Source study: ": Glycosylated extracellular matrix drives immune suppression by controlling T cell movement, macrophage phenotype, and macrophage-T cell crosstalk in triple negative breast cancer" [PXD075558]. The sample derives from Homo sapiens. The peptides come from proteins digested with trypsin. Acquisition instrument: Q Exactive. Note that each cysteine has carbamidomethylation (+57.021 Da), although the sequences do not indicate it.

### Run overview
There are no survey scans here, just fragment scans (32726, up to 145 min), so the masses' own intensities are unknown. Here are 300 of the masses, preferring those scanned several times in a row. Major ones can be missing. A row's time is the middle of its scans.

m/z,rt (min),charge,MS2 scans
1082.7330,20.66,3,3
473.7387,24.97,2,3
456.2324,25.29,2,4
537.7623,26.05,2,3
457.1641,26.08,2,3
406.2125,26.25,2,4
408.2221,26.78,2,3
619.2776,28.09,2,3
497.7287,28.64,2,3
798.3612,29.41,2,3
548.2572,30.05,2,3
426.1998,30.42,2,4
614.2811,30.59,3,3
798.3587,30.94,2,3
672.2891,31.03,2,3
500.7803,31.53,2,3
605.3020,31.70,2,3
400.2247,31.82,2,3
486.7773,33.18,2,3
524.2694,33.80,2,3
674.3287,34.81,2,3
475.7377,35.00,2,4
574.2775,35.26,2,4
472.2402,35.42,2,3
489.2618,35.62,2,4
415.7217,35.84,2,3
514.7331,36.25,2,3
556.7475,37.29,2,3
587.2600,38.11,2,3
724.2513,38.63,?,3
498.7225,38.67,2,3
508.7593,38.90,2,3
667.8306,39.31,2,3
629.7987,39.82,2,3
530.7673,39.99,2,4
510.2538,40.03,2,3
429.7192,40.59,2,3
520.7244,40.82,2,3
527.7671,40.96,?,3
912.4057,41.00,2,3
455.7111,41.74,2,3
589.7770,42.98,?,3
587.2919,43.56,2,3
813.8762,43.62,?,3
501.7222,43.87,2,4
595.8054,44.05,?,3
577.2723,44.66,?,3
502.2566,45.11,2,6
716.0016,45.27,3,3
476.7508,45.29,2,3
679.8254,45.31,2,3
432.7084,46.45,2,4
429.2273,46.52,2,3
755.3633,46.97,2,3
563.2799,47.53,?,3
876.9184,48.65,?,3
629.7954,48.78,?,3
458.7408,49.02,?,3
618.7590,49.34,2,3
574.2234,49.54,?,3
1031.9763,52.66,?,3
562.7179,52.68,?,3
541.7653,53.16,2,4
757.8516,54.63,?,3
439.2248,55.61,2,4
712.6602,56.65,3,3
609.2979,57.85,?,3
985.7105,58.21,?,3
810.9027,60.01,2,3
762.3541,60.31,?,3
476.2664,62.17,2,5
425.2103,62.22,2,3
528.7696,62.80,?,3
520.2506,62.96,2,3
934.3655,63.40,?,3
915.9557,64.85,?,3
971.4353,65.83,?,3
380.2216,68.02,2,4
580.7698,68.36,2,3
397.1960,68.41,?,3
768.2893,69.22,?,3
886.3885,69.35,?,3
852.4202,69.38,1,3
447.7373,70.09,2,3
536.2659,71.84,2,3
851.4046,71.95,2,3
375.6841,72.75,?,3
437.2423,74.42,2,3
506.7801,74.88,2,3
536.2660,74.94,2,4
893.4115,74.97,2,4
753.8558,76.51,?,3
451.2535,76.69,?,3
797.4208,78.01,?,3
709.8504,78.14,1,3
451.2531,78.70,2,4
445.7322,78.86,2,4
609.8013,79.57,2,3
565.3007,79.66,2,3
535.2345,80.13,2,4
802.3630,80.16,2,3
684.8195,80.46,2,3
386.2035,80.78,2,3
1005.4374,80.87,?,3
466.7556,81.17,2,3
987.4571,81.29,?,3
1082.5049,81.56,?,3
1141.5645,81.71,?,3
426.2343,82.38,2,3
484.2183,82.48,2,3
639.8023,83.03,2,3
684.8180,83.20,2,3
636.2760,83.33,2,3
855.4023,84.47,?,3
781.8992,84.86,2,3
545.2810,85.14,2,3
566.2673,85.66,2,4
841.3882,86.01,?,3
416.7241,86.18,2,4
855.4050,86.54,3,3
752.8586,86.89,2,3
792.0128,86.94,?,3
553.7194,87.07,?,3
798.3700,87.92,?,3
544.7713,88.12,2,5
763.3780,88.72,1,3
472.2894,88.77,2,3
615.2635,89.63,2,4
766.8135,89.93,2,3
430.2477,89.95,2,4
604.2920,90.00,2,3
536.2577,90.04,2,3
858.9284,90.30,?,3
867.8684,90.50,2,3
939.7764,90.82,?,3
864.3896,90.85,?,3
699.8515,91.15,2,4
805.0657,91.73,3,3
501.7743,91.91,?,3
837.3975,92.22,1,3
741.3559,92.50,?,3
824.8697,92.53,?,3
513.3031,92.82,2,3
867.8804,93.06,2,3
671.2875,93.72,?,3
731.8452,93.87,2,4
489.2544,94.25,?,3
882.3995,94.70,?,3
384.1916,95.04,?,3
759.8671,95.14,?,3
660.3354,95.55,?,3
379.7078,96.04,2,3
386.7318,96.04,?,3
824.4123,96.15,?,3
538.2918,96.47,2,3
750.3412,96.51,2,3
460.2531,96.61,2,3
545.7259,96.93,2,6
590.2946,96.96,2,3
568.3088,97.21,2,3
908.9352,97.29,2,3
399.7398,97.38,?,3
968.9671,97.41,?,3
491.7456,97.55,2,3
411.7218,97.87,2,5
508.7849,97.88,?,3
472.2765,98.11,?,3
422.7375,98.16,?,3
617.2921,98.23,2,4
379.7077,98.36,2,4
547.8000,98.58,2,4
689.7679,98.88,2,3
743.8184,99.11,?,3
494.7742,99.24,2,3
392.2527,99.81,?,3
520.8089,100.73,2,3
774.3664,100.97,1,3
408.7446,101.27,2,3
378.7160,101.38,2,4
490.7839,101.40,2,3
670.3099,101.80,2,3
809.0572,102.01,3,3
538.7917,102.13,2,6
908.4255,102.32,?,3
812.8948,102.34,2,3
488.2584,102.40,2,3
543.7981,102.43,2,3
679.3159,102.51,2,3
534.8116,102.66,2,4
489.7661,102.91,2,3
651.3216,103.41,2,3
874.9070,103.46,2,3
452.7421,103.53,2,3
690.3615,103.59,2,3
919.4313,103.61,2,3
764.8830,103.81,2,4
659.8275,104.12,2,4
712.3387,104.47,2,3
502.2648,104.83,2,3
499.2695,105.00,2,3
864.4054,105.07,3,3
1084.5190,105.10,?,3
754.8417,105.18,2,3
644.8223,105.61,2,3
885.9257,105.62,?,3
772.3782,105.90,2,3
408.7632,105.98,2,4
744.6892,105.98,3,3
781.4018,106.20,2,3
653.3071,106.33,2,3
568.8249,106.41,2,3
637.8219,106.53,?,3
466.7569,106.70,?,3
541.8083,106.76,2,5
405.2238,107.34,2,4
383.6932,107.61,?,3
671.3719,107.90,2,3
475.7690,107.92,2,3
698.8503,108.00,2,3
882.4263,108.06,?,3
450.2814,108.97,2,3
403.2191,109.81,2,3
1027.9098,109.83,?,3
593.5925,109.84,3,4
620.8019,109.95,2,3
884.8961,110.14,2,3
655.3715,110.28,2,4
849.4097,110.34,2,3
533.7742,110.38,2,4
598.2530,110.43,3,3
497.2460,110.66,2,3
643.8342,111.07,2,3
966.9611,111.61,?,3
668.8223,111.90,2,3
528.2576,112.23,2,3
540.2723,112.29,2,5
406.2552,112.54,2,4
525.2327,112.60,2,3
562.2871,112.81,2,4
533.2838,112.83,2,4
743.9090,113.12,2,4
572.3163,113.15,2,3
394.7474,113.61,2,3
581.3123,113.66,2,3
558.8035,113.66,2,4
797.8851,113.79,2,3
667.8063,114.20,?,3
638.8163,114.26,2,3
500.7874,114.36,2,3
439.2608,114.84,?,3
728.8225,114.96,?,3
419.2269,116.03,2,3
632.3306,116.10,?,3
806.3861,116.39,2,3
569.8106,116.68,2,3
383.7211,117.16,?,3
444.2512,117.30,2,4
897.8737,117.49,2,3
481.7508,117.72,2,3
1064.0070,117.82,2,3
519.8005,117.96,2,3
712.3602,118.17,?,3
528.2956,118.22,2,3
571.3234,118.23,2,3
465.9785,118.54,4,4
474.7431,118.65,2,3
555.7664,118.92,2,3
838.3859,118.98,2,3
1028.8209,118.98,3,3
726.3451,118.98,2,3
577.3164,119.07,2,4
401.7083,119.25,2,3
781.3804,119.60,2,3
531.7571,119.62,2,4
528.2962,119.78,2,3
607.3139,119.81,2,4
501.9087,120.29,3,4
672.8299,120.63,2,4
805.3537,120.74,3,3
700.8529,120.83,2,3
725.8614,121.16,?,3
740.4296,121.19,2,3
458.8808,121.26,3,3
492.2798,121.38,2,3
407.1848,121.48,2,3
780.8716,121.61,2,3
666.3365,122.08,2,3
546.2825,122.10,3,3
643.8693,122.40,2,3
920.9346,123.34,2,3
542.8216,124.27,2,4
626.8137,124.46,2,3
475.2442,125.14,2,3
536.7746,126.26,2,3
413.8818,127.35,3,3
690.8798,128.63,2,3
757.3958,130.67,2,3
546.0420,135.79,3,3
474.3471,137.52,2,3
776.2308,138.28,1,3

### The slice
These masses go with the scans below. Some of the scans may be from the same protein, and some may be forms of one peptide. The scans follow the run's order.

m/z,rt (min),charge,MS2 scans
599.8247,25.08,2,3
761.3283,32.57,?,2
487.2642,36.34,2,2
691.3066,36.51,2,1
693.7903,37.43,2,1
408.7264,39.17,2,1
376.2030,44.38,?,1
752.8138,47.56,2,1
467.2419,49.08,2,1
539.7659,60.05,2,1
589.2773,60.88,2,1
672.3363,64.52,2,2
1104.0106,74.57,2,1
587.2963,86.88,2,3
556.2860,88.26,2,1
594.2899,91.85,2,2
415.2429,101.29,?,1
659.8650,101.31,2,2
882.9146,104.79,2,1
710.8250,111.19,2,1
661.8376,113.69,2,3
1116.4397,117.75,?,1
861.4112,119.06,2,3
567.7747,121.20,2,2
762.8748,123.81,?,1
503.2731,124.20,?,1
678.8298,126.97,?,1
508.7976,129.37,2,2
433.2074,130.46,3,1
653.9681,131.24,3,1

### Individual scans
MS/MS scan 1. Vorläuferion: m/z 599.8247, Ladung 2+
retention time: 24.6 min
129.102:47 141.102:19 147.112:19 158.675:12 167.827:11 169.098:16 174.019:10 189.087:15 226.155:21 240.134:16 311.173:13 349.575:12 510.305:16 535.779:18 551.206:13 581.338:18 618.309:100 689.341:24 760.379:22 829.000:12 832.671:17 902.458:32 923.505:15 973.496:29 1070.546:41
Sequence: KPAAAAAP[+15.9949]GTAEK, 70%
Protein: Serpin H1 (SERPINH1, P50454), if the peptide is right
Fragment matches: 147.112 -> y1 | 618.309 -> y6 | 689.341 -> y7 | 760.379 -> y8 | 902.458 -> y10 | 973.496 -> y11 | 1070.546 -> y12 | 535.779 -> y12^2+ | 226.155 -> b2 | 510.305 -> b6 | 581.338 -> b7 | 923.505 -> b11 | 129.102 -> y1-18 | 141.102 -> PA-28 internal | 169.098 -> PA internal | 240.134 -> PAA internal | 311.173 -> PAAA internal

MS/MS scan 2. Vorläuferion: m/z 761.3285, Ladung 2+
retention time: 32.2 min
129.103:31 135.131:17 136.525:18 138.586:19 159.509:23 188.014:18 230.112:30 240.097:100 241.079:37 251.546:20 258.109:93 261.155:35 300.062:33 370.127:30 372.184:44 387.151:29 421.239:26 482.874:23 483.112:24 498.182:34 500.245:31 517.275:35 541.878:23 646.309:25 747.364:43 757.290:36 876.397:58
Sequence: QEEQMETEQQNK, 99%
Protein: PC4 and SFRS1-interacting protein (PSIP1, O75475)
Fragment matches: 261.155 -> y2 | 517.275 -> y4 | 646.309 -> y5 | 747.364 -> y6 | 876.397 -> y7 | 258.109 -> b2 | 387.151 -> b3 | 129.103 -> y1-18 | 372.184 -> y3-17 | 500.245 -> y4-17 | 240.097 -> b2-18 | 241.079 -> b2-17 | 370.127 -> b3-17 | 498.182 -> b4-17 | 757.290 -> b6-18 | 230.112 -> a2

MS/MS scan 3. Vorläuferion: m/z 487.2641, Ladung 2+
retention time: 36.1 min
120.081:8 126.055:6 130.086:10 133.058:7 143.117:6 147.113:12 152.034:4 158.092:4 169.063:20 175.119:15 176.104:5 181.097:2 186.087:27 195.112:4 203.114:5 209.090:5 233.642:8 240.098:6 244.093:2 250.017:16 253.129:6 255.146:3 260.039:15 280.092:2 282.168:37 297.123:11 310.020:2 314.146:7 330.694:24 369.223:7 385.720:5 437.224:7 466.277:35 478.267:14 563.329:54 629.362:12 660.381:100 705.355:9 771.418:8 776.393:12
Sequence: GQQPPPPPR, 99%
Protein: Palmitoleoyl-protein carboxylesterase NOTUM (NOTUM, Q6P988)
Fragment matches: 175.119 -> y1 | 369.223 -> y3 | 466.277 -> y4 | 233.642 -> y4^2+ | 563.329 -> y5 | 282.168 -> y5^2+ | 660.381 -> y6 | 330.694 -> y6^2+ | 186.087 -> b2 | 314.146 -> b3 | 255.146 -> y2-17 | 771.418 -> y7-17 | 169.063 -> b2-17 | 158.092 -> a2 | 195.112 -> PP internal

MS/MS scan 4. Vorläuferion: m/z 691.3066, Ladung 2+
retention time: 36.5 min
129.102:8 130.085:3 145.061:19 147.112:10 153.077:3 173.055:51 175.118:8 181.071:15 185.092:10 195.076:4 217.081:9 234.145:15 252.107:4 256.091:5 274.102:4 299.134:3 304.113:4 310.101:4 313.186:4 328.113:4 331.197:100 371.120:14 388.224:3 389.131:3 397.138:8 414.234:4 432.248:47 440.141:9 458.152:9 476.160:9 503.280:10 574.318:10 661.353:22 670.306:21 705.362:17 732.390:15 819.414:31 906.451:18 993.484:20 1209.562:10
Sequence: [+43.0058]-ETDSSSASAATPSK, 90%
Protein: Ubiquitin carboxyl-terminal hydrolase 14 (USP14, P54578)
Fragment matches: 147.112 -> y1 | 234.145 -> y2 | 331.197 -> y3 | 432.248 -> y4 | 503.280 -> y5 | 574.318 -> y6 | 661.353 -> y7 | 732.390 -> y8 | 819.414 -> y9 | 906.451 -> y10 | 993.484 -> y11 | 1209.562 -> y13 | 173.055 -> b1 | 274.102 -> b2 | 389.131 -> b3 | 476.160 -> b4 | 129.102 -> y1-18 | 130.085 -> y1-17 | 313.186 -> y3-18 | 414.234 -> y4-18 | 256.091 -> b2-18 | 371.120 -> b3-18 | 458.152 -> b4-18 | 145.061 -> a1 | 185.092 -> PS internal | 217.081 -> TD internal | 304.113 -> TDS internal

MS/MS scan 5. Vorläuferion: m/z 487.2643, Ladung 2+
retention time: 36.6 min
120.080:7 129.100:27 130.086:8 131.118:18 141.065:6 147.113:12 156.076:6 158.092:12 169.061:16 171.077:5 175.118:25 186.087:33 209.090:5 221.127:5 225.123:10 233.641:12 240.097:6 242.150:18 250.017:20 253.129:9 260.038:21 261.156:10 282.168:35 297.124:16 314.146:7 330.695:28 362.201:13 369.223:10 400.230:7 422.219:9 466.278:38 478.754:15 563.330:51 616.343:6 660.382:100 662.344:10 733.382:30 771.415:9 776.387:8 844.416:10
The same precursor as scan 3. The peaks in common include scan 3's y1, y3, y4, y4^2+, y5, y5^2+, y6 and y6^2+.
Sequence: GQQPPPPPR, 99%
Protein: Palmitoleoyl-protein carboxylesterase NOTUM (NOTUM, Q6P988)
Fragment matches: 175.118 -> y1 | 369.223 -> y3 | 466.278 -> y4 | 233.641 -> y4^2+ | 563.330 -> y5 | 282.168 -> y5^2+ | 660.382 -> y6 | 330.695 -> y6^2+ | 186.087 -> b2 | 314.146 -> b3 | 771.415 -> y7-17 | 169.061 -> b2-17 | 158.092 -> a2 | 478.754 -> precursor-17^2+

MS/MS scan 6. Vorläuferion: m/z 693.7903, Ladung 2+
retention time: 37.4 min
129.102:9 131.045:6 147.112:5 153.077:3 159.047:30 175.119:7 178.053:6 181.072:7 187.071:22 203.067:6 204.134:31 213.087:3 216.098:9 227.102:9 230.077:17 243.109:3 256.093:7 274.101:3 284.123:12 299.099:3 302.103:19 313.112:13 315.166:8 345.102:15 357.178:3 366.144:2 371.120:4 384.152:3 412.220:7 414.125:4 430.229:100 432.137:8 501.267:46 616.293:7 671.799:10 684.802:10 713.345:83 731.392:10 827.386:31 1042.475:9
Sequence: [+43.0058]-DADSQNPDAPEGK, 85%
Protein: Coatomer subunit alpha (COPA, P53621)
Fragment matches: 147.112 -> y1 | 204.134 -> y2 | 430.229 -> y4 | 501.267 -> y5 | 616.293 -> y6 | 713.345 -> y7 | 357.178 -> y7^2+ | 827.386 -> y8 | 1042.475 -> y10 | 230.077 -> b2 | 345.102 -> b3 | 432.137 -> b4 | 129.102 -> y1-18 | 315.166 -> y3-18 | 412.220 -> y4-18 | 414.125 -> b4-18 | 131.045 -> a1 | 187.071 -> AD internal | 203.067 -> DS internal | 213.087 -> PD internal | 216.098 -> SQ internal | 227.102 -> PE internal | 243.109 -> QN internal | 256.093 -> ADS-18 internal | 274.101 -> ADS internal | 284.123 -> PDA internal

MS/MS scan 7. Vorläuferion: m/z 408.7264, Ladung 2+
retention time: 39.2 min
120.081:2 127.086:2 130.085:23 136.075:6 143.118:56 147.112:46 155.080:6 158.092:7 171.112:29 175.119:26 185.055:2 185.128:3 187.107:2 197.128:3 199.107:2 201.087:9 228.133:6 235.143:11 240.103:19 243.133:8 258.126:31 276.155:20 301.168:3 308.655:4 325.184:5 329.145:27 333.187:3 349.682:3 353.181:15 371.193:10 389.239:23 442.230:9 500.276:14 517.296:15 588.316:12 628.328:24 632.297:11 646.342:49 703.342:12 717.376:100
Sequence: VAEQLEK, 99%
Protein: Palmitoleoyl-protein carboxylesterase NOTUM (NOTUM, Q6P988) (or a close relative)
Fragment matches: 147.112 -> y1 | 276.155 -> y2 | 389.239 -> y3 | 517.296 -> y4 | 646.342 -> y5 | 717.376 -> y6 | 171.112 -> b2 | 130.085 -> y1-17 | 500.276 -> y4-17 | 628.328 -> y5-18 | 143.118 -> a2 | 201.087 -> AE internal | 243.133 -> LE internal | 329.145 -> AEQ internal | 353.181 -> EQL-18 internal | 371.193 -> EQL internal | 442.230 -> AEQL internal

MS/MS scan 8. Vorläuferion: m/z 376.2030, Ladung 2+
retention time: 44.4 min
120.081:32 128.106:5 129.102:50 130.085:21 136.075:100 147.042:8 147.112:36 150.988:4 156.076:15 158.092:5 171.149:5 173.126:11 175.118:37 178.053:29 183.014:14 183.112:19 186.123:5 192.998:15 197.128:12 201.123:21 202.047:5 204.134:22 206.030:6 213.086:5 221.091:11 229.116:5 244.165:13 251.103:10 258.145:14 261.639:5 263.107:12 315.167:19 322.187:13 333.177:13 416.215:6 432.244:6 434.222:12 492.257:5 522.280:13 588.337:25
Sequence: YGVVEGK, 99%
Protein: Fructose-2,6-bisphosphatase TIGAR (TIGAR, Q9NQ88)
Fragment matches: 147.112 -> y1 | 204.134 -> y2 | 333.177 -> y3 | 432.244 -> y4 | 588.337 -> y6 | 221.091 -> b2 | 129.102 -> y1-18 | 130.085 -> y1-17 | 186.123 -> y2-18 | 315.167 -> y3-18 | 136.075 -> Y immonium

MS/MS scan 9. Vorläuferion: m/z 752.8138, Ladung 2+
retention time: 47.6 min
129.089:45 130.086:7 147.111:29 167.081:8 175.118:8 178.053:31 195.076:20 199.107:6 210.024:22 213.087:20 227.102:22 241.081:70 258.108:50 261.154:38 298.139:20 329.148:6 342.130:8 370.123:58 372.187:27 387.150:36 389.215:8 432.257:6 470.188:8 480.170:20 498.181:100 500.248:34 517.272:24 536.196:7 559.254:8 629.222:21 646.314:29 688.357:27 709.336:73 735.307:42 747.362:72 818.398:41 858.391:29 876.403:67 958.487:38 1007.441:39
Relative to scan 2, the neutral mass is about 17.03 Da lighter. Shared peaks include that scan's y2, y4, y5, y6 and y7. Shifted by that mass: that scan's b2 to 241.081, b3 to 370.123.
Sequence: [-17.0265]-QEEQMETEQQNK, 99%
Protein: PC4 and SFRS1-interacting protein (PSIP1, O75475)
Fragment matches: 147.111 -> y1 | 261.154 -> y2 | 389.215 -> y3 | 517.272 -> y4 | 646.314 -> y5 | 747.362 -> y6 | 876.403 -> y7 | 1007.441 -> y8 | 241.081 -> b2 | 370.123 -> b3 | 498.181 -> b4 | 629.222 -> b5 | 130.086 -> y1-17 | 372.187 -> y3-17 | 500.248 -> y4-17 | 858.391 -> y7-18 | 559.254 -> y9-18^2+ | 480.170 -> b4-18 | 213.087 -> a2 | 342.130 -> a3 | 470.188 -> a4 | 258.108 -> EQ internal | 387.150 -> EEQ internal

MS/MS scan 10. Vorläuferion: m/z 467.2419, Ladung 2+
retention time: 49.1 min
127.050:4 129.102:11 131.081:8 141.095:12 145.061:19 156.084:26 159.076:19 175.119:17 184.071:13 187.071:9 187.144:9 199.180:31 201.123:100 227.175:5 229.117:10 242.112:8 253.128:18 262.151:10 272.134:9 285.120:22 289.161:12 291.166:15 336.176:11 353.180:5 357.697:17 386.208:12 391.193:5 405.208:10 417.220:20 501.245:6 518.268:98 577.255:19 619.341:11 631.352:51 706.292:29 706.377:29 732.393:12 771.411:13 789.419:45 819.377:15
Sequence: [+43.0058]-TGTLTQNR, 90%
Protein: Sodium/potassium-transporting ATPase subunit alpha-1 (ATP1A1, P05023) (or a close relative)
Fragment matches: 175.119 -> y1 | 289.161 -> y2 | 417.220 -> y3 | 518.268 -> y4 | 631.352 -> y5 | 732.393 -> y6 | 789.419 -> y7 | 145.061 -> b1 | 272.134 -> y2-17 | 501.245 -> y4-17 | 357.697 -> y6-18^2+ | 771.411 -> y7-18 | 386.208 -> y7-18^2+ | 184.071 -> b2-18 | 285.120 -> b3-18 | 131.081 -> GT-28 internal | 159.076 -> GT internal

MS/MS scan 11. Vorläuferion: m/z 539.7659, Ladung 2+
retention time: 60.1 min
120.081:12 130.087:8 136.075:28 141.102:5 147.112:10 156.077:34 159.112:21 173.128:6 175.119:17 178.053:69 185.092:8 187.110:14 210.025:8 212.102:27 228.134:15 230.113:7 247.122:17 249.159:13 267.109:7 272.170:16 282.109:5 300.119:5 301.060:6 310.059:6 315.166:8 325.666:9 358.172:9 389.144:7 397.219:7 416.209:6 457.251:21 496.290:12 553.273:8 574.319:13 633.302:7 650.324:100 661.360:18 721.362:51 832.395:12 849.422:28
Sequence: TQQMRMQR, 85%
Protein: DNA-directed RNA polymerase, mitochondrial (POLRMT, O00411)
Fragment matches: 175.119 -> y1 | 721.362 -> y5 | 849.422 -> y6 | 230.113 -> b2 | 358.172 -> b3 | 416.209 -> y3-18 | 832.395 -> y6-17 | 212.102 -> b2-18

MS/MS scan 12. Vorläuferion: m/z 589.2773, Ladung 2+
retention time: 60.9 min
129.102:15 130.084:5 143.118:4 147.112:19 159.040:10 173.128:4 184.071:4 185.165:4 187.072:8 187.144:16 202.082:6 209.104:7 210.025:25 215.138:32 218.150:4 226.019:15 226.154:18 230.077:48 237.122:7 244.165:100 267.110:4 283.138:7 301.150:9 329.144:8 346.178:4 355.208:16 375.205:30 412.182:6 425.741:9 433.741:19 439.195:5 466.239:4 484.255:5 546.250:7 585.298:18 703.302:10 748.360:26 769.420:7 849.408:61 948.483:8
Sequence: [+43.0058]-DAVTYTEHAK, 85%
Protein: Histone H4 (H4C1, P62805)
Fragment matches: 147.112 -> y1 | 218.150 -> y2 | 355.208 -> y3 | 484.255 -> y4 | 585.298 -> y5 | 748.360 -> y6 | 849.408 -> y7 | 948.483 -> y8 | 159.040 -> b1 | 230.077 -> b2 | 329.144 -> b3 | 129.102 -> y1-18 | 130.084 -> y1-17 | 466.239 -> y4-18 | 412.182 -> b4-18 | 202.082 -> a2 | 301.150 -> a3 | 209.104 -> HA internal | 267.110 -> EH internal | 439.195 -> TEHA internal

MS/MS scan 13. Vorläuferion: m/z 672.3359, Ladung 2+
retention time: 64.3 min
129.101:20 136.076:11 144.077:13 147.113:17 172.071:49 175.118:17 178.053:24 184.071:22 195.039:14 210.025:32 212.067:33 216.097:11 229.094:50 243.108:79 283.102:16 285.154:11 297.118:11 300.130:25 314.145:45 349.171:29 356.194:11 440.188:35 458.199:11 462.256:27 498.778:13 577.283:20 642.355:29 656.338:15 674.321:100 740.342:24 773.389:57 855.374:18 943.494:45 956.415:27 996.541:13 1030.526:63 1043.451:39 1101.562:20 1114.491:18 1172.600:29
Sequence: [+43.0058]-QAASGLVGQENAR, 90%
Protein: RuvB-like 1 (RUVBL1, Q9Y265)
Fragment matches: 175.118 -> y1 | 674.321 -> y6 | 773.389 -> y7 | 943.494 -> y9 | 1030.526 -> y10 | 1101.562 -> y11 | 1172.600 -> y12 | 172.071 -> b1 | 243.108 -> b2 | 314.145 -> b3 | 458.199 -> b5 | 297.118 -> b3-17 | 440.188 -> b5-18 | 144.077 -> a1 | 216.097 -> ASG internal | 285.154 -> VGQ internal

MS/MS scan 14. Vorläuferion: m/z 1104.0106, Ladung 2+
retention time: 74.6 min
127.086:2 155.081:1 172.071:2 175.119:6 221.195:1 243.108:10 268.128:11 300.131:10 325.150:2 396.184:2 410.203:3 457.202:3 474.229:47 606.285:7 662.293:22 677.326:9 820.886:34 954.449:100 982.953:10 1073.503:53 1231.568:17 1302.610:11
Sequence: GASGP[+15.9949]AGPP[+15.9949]GAQGPP[+15.9949]GLQGMP[+15.9949]GER, 25%; or GASGPAGP[+15.9949]P[+15.9949]GAQGPP[+15.9949]GLQGMP[+15.9949]GER, 5%; or GASGPAGPP[+15.9949]GAQGP[+15.9949]P[+15.9949]GLQGMP[+15.9949]GER, 5%
The site of the modification is ambiguous.
Protein: Collagen alpha-1(II) chain (COL2A1, P02458), if the peptide is right
Fragment matches under the best match: 175.119 -> y1 | 474.229 -> y4 | 662.293 -> y6 | 1073.503 -> y10 | 457.202 -> b6 | 268.128 -> GPP[+15.9949] internal | 325.150 -> GPP[+15.9949]G internal | 396.184 -> QGPP[+15.9949] internal

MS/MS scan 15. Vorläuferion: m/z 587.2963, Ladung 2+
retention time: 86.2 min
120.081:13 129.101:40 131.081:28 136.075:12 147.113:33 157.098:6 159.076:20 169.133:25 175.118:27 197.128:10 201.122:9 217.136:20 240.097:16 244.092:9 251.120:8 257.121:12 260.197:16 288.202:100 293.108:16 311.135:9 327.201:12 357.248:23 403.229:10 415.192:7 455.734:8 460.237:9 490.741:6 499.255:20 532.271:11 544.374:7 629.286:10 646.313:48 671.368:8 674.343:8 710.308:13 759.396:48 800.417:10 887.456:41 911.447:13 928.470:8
Sequence: SAQQLNEDLR, 99%
Protein: Palmitoleoyl-protein carboxylesterase NOTUM (NOTUM, Q6P988)
Fragment matches: 175.118 -> y1 | 288.202 -> y2 | 403.229 -> y3 | 532.271 -> y4 | 646.313 -> y5 | 759.396 -> y6 | 887.456 -> y7 | 159.076 -> b2 | 415.192 -> b4 | 629.286 -> y5-17 | 499.255 -> y8-18^2+ | 131.081 -> a2 | 244.092 -> NE internal | 257.121 -> QQ internal

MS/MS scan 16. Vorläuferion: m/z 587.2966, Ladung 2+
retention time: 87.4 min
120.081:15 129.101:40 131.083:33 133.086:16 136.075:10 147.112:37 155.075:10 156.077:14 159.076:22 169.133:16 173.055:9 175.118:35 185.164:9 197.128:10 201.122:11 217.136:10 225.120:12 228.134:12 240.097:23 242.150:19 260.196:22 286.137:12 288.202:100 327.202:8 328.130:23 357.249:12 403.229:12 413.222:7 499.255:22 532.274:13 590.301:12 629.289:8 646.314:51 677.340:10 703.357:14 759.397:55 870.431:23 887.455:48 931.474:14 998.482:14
Same precursor as scan 15. The peaks in common include that scan's b2, y1, y2, y3, y4, y5, y6 and y7.
Sequence: SAQQLNEDLR, 99%
Protein: Palmitoleoyl-protein carboxylesterase NOTUM (NOTUM, Q6P988)
Fragment matches: 175.118 -> y1 | 288.202 -> y2 | 403.229 -> y3 | 532.274 -> y4 | 646.314 -> y5 | 759.397 -> y6 | 887.455 -> y7 | 159.076 -> b2 | 629.289 -> y5-17 | 870.431 -> y7-17 | 998.482 -> y8-17 | 499.255 -> y8-18^2+ | 131.083 -> a2 | 228.134 -> LN internal | 242.150 -> QL internal

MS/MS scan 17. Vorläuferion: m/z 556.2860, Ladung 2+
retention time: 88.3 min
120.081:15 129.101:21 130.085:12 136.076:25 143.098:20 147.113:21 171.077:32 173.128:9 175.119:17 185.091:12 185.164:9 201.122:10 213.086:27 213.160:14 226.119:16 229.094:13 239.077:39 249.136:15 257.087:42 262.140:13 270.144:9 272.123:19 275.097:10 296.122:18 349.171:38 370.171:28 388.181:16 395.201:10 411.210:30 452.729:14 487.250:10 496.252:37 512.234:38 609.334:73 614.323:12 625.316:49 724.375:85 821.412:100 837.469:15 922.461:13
Sequence: [+43.0058]-GSSLVLYSDK, 80%
Protein: Sphingosine-1-phosphate lyase 1 (SGPL1, O95470), if the peptide is right
Fragment matches: 147.113 -> y1 | 262.140 -> y2 | 349.171 -> y3 | 512.234 -> y4 | 625.316 -> y5 | 837.469 -> y7 | 275.097 -> b3 | 388.181 -> b4 | 487.250 -> b5 | 129.101 -> y1-18 | 130.085 -> y1-17 | 257.087 -> b3-18 | 370.171 -> b4-18 | 136.076 -> Y immonium

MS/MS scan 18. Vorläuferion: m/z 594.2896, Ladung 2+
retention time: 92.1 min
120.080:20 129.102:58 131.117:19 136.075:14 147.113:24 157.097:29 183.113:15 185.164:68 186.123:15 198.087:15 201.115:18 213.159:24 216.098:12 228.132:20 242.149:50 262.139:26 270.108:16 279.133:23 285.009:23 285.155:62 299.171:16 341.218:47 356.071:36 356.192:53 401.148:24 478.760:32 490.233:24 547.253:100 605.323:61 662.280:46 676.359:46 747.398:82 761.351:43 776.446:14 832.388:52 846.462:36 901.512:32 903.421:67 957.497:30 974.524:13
Sequence: [+43.0058]-LQAAVDGPMDK, 90%
Protein: B-cell receptor-associated protein 31 (BCAP31, P51572)
Fragment matches: 147.113 -> y1 | 262.139 -> y2 | 490.233 -> y4 | 547.253 -> y5 | 662.280 -> y6 | 761.351 -> y7 | 832.388 -> y8 | 903.421 -> y9 | 157.097 -> b1 | 285.155 -> b2 | 356.192 -> b3 | 129.102 -> a1 | 242.149 -> AAV internal | 270.108 -> DGP internal | 401.148 -> DGPM internal

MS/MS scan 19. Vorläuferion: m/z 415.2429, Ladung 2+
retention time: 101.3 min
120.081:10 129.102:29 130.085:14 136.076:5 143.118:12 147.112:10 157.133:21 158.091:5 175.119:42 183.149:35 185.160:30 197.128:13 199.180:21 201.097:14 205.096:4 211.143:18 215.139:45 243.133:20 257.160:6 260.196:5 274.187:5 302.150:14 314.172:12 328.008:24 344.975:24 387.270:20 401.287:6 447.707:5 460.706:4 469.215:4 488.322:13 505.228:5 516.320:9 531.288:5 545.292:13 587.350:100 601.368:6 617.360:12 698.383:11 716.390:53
Sequence: IEAEIVR, 99%
Protein: Sphingosine-1-phosphate lyase 1 (SGPL1, O95470)
Fragment matches: 175.119 -> y1 | 274.187 -> y2 | 387.270 -> y3 | 587.350 -> y5 | 716.390 -> y6 | 243.133 -> b2 | 314.172 -> b3 | 158.091 -> y1-17 | 257.160 -> y2-17 | 698.383 -> y6-18 | 215.139 -> a2

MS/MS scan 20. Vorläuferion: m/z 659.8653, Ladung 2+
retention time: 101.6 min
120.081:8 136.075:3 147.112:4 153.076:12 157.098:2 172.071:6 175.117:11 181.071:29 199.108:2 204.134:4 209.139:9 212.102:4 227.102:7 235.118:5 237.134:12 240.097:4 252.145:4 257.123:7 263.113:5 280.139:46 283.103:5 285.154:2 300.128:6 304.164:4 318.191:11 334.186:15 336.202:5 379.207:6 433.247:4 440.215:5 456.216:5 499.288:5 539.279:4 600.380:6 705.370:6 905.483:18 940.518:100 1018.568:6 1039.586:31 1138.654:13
Sequence: [+43.0058]-HVVPNEVVVQR, 85%
Protein: Gelsolin (GSN, P06396)
Fragment matches: 175.117 -> y1 | 600.380 -> y5 | 940.518 -> y8 | 1039.586 -> y9 | 1138.654 -> y10 | 181.071 -> b1 | 280.139 -> b2 | 379.207 -> b3 | 153.076 -> a1 | 252.145 -> a2 | 212.102 -> PN internal | 440.215 -> VPNE internal | 539.279 -> PNEVV internal

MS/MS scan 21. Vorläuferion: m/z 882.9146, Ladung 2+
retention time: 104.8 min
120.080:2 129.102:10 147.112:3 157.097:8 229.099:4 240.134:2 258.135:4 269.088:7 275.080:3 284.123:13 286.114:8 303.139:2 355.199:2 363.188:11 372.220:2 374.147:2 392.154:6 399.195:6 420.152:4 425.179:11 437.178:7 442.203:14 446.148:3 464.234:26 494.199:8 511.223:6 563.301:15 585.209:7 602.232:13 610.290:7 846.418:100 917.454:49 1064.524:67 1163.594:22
Sequence: [+43.0058]-LGNNCVFAPADVTSEK, 80%
Protein: 3-hydroxyacyl-CoA dehydrogenase type-2 (HSD17B10, Q99714), if the peptide is right
Fragment matches: 147.112 -> y1 | 363.188 -> y3 | 464.234 -> y4 | 563.301 -> y5 | 846.418 -> y8 | 917.454 -> y9 | 1064.524 -> y10 | 1163.594 -> y11 | 157.097 -> b1 | 442.203 -> b4 | 602.232 -> b5 | 425.179 -> b4-17 | 585.209 -> b5-17 | 129.102 -> a1 | 240.134 -> APA internal | 275.080 -> NC internal | 284.123 -> PAD internal | 286.114 -> GNN internal | 374.147 -> NCV internal | 120.080 -> F immonium

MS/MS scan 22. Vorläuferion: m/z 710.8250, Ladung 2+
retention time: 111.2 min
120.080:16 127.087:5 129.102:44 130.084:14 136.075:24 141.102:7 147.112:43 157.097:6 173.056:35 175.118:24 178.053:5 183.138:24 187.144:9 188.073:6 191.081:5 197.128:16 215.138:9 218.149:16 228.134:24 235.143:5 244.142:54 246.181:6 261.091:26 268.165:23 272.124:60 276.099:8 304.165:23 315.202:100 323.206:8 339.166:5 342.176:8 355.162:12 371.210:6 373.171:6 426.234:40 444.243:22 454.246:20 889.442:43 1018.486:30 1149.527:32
Sequence: DGVMEMNSIEPAK, 99%
Protein: Solute carrier family 2, facilitated glucose transporter member 3 (SLC2A3, P11169)
Fragment matches: 147.112 -> y1 | 218.149 -> y2 | 315.202 -> y3 | 444.243 -> y4 | 889.442 -> y8 | 1018.486 -> y9 | 1149.527 -> y10 | 173.056 -> b2 | 272.124 -> b3 | 129.102 -> y1-18 | 426.234 -> y4-18 | 157.097 -> GV internal | 261.091 -> ME internal

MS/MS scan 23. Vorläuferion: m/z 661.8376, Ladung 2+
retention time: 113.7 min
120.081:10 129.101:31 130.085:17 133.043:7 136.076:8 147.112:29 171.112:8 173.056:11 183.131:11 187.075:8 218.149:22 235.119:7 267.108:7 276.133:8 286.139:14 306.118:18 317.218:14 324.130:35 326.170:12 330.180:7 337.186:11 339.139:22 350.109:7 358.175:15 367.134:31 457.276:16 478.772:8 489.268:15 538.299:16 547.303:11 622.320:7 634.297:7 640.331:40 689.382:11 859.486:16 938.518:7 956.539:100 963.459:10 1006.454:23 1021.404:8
Sequence: [+43.0058]-GEHPGLSIGDVAK, 85%
Protein: High mobility group protein B1 (HMGB1, P09429) (or a close relative)
Fragment matches: 147.112 -> y1 | 218.149 -> y2 | 317.218 -> y3 | 489.268 -> y5 | 689.382 -> y7 | 859.486 -> y9 | 956.539 -> y10 | 478.772 -> y10^2+ | 547.303 -> y11^2+ | 367.134 -> b3 | 634.297 -> b6 | 1006.454 -> b10 | 129.101 -> y1-18 | 130.085 -> y1-17 | 538.299 -> y11-18^2+ | 339.139 -> a3 | 171.112 -> GL internal | 173.056 -> GD internal | 235.119 -> HP internal | 267.108 -> EH internal | 286.139 -> IGD internal

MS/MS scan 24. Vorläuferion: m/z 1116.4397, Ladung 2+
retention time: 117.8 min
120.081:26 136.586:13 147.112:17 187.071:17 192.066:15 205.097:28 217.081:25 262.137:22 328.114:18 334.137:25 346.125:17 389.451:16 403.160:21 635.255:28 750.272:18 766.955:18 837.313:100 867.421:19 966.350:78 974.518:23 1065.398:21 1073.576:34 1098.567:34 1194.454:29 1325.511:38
Sequence: FGESEEVEMEVESDEEDDK, 99%
Protein: Splicing factor 3A subunit 1 (SF3A1, Q15459)
Fragment matches: 147.112 -> y1 | 262.137 -> y2 | 635.255 -> y5 | 750.272 -> y6 | 837.313 -> y7 | 966.350 -> y8 | 1194.454 -> y10 | 1325.511 -> y11 | 205.097 -> b2 | 334.137 -> b3 | 403.160 -> b4-18 | 187.071 -> GE internal | 217.081 -> ES internal | 328.114 -> ESE-18 internal | 346.125 -> ESE internal | 120.081 -> F immonium

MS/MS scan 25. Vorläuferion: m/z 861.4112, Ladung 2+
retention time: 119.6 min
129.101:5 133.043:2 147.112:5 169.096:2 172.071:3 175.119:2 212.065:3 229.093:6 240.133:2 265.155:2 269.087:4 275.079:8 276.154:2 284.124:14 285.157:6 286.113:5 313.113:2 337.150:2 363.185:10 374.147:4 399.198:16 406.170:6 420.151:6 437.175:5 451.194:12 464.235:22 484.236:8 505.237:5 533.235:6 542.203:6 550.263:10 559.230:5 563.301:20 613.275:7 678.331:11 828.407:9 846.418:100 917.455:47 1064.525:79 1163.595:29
Sequence: LGNNCVFAPADVTSEK, 99%
Protein: 3-hydroxyacyl-CoA dehydrogenase type-2 (HSD17B10, Q99714)
Fragment matches: 147.112 -> y1 | 276.154 -> y2 | 363.185 -> y3 | 464.235 -> y4 | 563.301 -> y5 | 678.331 -> y6 | 846.418 -> y8 | 917.455 -> y9 | 1064.525 -> y10 | 1163.595 -> y11 | 285.157 -> b3 | 399.198 -> b4 | 559.230 -> b5 | 129.101 -> y1-18 | 828.407 -> y8-18 | 542.203 -> b5-17 | 169.096 -> AP internal | 172.071 -> GN internal | 229.093 -> NN internal | 240.133 -> APA internal | 275.079 -> NC internal | 284.124 -> PAD internal | 286.113 -> GNN internal | 374.147 -> NCV internal | 484.236 -> PADVT internal | 133.043 -> C(cam) immonium

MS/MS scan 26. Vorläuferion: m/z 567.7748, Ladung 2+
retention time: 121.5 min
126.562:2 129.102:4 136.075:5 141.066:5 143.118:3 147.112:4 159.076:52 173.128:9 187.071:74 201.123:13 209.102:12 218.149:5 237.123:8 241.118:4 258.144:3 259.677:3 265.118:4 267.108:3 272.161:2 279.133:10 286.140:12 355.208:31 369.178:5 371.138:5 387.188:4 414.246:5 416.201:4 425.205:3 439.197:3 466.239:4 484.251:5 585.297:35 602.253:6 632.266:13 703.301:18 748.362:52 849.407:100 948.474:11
Compared with scan 12, the neutral mass is about 43.00 Da lighter. Shared peaks include that scan's y1, y2, y3, y4, y5, y6, y7 and y8. Shifted by that mass: scan 12's b2 to 187.071, b3 to 286.140.
Sequence: DAVTYTEHAK, 99%
Protein: Histone H4 (H4C1, P62805)
Fragment matches: 147.112 -> y1 | 218.149 -> y2 | 355.208 -> y3 | 484.251 -> y4 | 585.297 -> y5 | 748.362 -> y6 | 849.407 -> y7 | 425.205 -> y7^2+ | 948.474 -> y8 | 187.071 -> b2 | 286.140 -> b3 | 387.188 -> b4 | 129.102 -> y1-18 | 201.123 -> y2-17 | 466.239 -> y4-18 | 416.201 -> y7-18^2+ | 369.178 -> b4-18 | 159.076 -> a2 | 258.144 -> a3 | 209.102 -> HA internal | 237.123 -> TY-28 internal | 265.118 -> TY internal | 267.108 -> EH internal | 272.161 -> AVT internal | 136.075 -> Y immonium

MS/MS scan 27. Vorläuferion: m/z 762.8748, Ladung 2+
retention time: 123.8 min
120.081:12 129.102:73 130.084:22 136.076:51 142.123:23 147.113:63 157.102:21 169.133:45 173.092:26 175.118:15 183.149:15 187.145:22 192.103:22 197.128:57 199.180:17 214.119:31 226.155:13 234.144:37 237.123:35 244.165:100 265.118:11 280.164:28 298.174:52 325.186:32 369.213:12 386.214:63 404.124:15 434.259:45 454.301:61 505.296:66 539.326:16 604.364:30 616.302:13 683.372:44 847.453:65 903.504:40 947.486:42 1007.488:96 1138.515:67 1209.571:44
Sequence: LTTAMCNEVASLSK, 99%
Protein: Protein NOXP20 (FAM114A1, Q8IWE2)
Fragment matches: 147.113 -> y1 | 234.144 -> y2 | 434.259 -> y4 | 505.296 -> y5 | 604.364 -> y6 | 847.453 -> y8 | 1007.488 -> y9 | 1138.515 -> y10 | 1209.571 -> y11 | 129.102 -> y1-18 | 130.084 -> y1-17 | 197.128 -> b2-18 | 298.174 -> b3-18 | 369.213 -> b4-18 | 187.145 -> a2 | 173.092 -> TA internal | 404.124 -> CNE internal

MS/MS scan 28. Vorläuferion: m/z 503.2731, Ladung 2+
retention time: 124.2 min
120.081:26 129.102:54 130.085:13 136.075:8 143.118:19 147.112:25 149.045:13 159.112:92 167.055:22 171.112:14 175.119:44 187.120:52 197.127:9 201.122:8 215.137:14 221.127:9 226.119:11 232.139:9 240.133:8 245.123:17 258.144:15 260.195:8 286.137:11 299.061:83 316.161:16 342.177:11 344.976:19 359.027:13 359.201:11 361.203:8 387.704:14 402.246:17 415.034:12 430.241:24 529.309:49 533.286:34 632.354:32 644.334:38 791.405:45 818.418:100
Sequence: ITFDVAPSR, 99%
Protein: BOS complex subunit NOMO1 (NOMO1, Q15155) (or a close relative)
Fragment matches: 175.119 -> y1 | 359.201 -> y3 | 430.241 -> y4 | 529.309 -> y5 | 644.334 -> y6 | 791.405 -> y7 | 215.137 -> b2 | 245.123 -> y2-17 | 342.177 -> y3-17 | 197.127 -> b2-18 | 286.137 -> DVA internal | 120.081 -> F immonium

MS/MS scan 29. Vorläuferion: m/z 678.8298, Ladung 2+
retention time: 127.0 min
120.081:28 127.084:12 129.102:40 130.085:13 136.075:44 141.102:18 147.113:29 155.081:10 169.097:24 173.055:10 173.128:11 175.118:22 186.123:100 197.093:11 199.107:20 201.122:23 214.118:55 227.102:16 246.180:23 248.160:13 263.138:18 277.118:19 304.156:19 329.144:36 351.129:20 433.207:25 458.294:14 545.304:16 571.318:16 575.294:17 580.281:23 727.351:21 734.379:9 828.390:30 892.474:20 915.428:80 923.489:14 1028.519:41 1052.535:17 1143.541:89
Sequence: NVDLSTFYQNR, 99%
Protein: Mitochondrial import receptor subunit TOM70 (TOMM70, O94826)
Fragment matches: 175.118 -> y1 | 580.281 -> y4 | 727.351 -> y5 | 828.390 -> y6 | 915.428 -> y7 | 1028.519 -> y8 | 1143.541 -> y9 | 214.118 -> b2 | 329.144 -> b3 | 197.093 -> b2-17 | 186.123 -> a2 | 173.128 -> LS-28 internal | 201.122 -> LS internal | 120.081 -> F immonium | 136.075 -> Y immonium

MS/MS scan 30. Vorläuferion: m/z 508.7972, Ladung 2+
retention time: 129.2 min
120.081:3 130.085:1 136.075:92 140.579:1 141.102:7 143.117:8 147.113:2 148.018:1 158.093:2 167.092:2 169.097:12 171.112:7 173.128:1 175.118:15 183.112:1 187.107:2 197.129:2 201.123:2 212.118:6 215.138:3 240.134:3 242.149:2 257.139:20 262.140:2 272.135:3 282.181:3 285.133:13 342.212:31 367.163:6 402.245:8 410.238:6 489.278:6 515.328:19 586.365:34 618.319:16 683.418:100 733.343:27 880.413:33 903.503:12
Sequence: LGYPAIQVR, 99%
Protein: Palmitoleoyl-protein carboxylesterase NOTUM (NOTUM, Q6P988)
Fragment matches: 175.118 -> y1 | 402.245 -> y3 | 515.328 -> y4 | 586.365 -> y5 | 683.418 -> y6 | 342.212 -> y6^2+ | 903.503 -> y8 | 171.112 -> b2 | 158.093 -> y1-17 | 143.117 -> a2 | 141.102 -> PA-28 internal | 169.097 -> PA internal | 242.149 -> IQ internal | 282.181 -> PAI internal | 410.238 -> PAIQ internal | 136.075 -> Y immonium

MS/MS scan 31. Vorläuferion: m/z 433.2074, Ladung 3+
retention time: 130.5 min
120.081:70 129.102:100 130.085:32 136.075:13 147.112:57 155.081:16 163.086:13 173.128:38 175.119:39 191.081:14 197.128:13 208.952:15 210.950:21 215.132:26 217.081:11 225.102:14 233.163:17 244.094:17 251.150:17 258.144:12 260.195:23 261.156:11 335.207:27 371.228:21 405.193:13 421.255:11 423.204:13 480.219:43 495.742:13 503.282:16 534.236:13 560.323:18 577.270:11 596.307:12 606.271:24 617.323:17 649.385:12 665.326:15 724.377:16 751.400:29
Sequence: KYMEENDQLK, 99%
Protein: B-cell receptor-associated protein 31 (BCAP31, P51572)
Fragment matches: 147.112 -> y1 | 260.195 -> y2 | 503.282 -> y4 | 617.323 -> y5 | 423.204 -> b3 | 129.102 -> y1-18 | 130.085 -> y1-17 | 371.228 -> y3-17 | 405.193 -> b3-18 | 534.236 -> b4-18 | 136.075 -> Y immonium

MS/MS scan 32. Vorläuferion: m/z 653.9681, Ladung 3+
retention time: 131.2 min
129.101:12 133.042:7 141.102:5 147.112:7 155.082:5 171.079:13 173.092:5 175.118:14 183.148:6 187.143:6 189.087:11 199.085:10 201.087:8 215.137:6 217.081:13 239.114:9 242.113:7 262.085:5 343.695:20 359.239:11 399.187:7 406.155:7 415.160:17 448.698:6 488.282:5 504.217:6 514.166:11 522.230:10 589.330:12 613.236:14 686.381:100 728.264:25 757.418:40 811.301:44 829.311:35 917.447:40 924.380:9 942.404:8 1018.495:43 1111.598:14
Sequence: HTDCVDTITCAPTEAIR, 99%
Protein: Palmitoleoyl-protein carboxylesterase NOTUM (NOTUM, Q6P988)
Fragment matches: 175.118 -> y1 | 359.239 -> y3 | 488.282 -> y4 | 589.330 -> y5 | 686.381 -> y6 | 343.695 -> y6^2+ | 757.418 -> y7 | 917.447 -> y8 | 1018.495 -> y9 | 239.114 -> b2 | 514.166 -> b4 | 613.236 -> b5 | 728.264 -> b6 | 829.311 -> b7 | 415.160 -> b7^2+ | 942.404 -> b8 | 522.230 -> b9^2+ | 811.301 -> b7-18 | 406.155 -> b7-18^2+ | 924.380 -> b8-18 | 173.092 -> EA-28 internal | 187.143 -> TI-28 internal | 189.087 -> TD-28 internal | 201.087 -> EA internal | 215.137 -> TI internal | 217.081 -> TD internal | 262.085 -> TC internal | 399.187 -> APTE internal | 133.042 -> C(cam) immonium

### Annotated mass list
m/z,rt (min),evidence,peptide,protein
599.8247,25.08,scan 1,KPAAAAAP[+15.9949]GTAEK (uncertain),"SERPINH1, if the peptide is right"
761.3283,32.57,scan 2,QEEQMETEQQNK,PSIP1
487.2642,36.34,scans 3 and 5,GQQPPPPPR,NOTUM
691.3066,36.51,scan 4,[+43.0058]-ETDSSSASAATPSK,USP14
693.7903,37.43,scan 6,[+43.0058]-DADSQNPDAPEGK,COPA
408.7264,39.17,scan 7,VAEQLEK,NOTUM (or a close relative)
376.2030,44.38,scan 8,YGVVEGK,TIGAR
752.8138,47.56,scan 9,[-17.0265]-QEEQMETEQQNK,PSIP1
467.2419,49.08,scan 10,[+43.0058]-TGTLTQNR,ATP1A1 (or a close relative)
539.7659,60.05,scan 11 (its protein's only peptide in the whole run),TQQMRMQR,POLRMT (rests on one peptide)
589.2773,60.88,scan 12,[+43.0058]-DAVTYTEHAK,H4C1
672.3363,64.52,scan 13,[+43.0058]-QAASGLVGQENAR,RUVBL1
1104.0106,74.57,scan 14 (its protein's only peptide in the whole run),GASGP[+15.9949]AGPP[+15.9949]GAQGPP[+15.9949]GLQGMP[+15.9949]GER (only a guess),"COL2A1, if the peptide is right (rests on one peptide)"
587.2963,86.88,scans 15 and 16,SAQQLNEDLR,NOTUM
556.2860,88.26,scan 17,[+43.0058]-GSSLVLYSDK (uncertain),"SGPL1, if the peptide is right"
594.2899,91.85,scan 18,[+43.0058]-LQAAVDGPMDK,BCAP31
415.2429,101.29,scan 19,IEAEIVR,SGPL1
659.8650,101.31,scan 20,[+43.0058]-HVVPNEVVVQR,GSN
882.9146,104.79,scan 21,[+43.0058]-LGNNCVFAPADVTSEK (uncertain),"HSD17B10, if the peptide is right"
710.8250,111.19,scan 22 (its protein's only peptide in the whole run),DGVMEMNSIEPAK,SLC2A3 (rests on one peptide)
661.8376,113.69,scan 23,[+43.0058]-GEHPGLSIGDVAK,HMGB1 (or a close relative)
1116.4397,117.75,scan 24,FGESEEVEMEVESDEEDDK,SF3A1
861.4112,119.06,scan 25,LGNNCVFAPADVTSEK,HSD17B10
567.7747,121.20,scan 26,DAVTYTEHAK,H4C1
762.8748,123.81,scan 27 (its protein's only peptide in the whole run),LTTAMCNEVASLSK,FAM114A1 (rests on one peptide)
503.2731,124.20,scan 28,ITFDVAPSR,NOMO1 (or a close relative)
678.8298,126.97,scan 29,NVDLSTFYQNR,TOMM70
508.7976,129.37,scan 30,LGYPAIQVR,NOTUM
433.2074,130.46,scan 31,KYMEENDQLK,BCAP31
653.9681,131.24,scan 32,HTDCVDTITCAPTEAIR,NOTUM

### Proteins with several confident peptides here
- Scans 3, 5, 7, 15, 16, 30 and 32: 5 peptides of Palmitoleoyl-protein carboxylesterase NOTUM (NOTUM, Q6P988). These scans cover residues 30-38, 81-90, 245-260 and 276-292 of its 496 residues. 1 of the peptides could also come from a close relative.
- Scans 18 and 31: 2 peptides of B-cell receptor-associated protein 31 (BCAP31, P51572). These scans cover residues 149-158 and 233-243 of its 246 residues.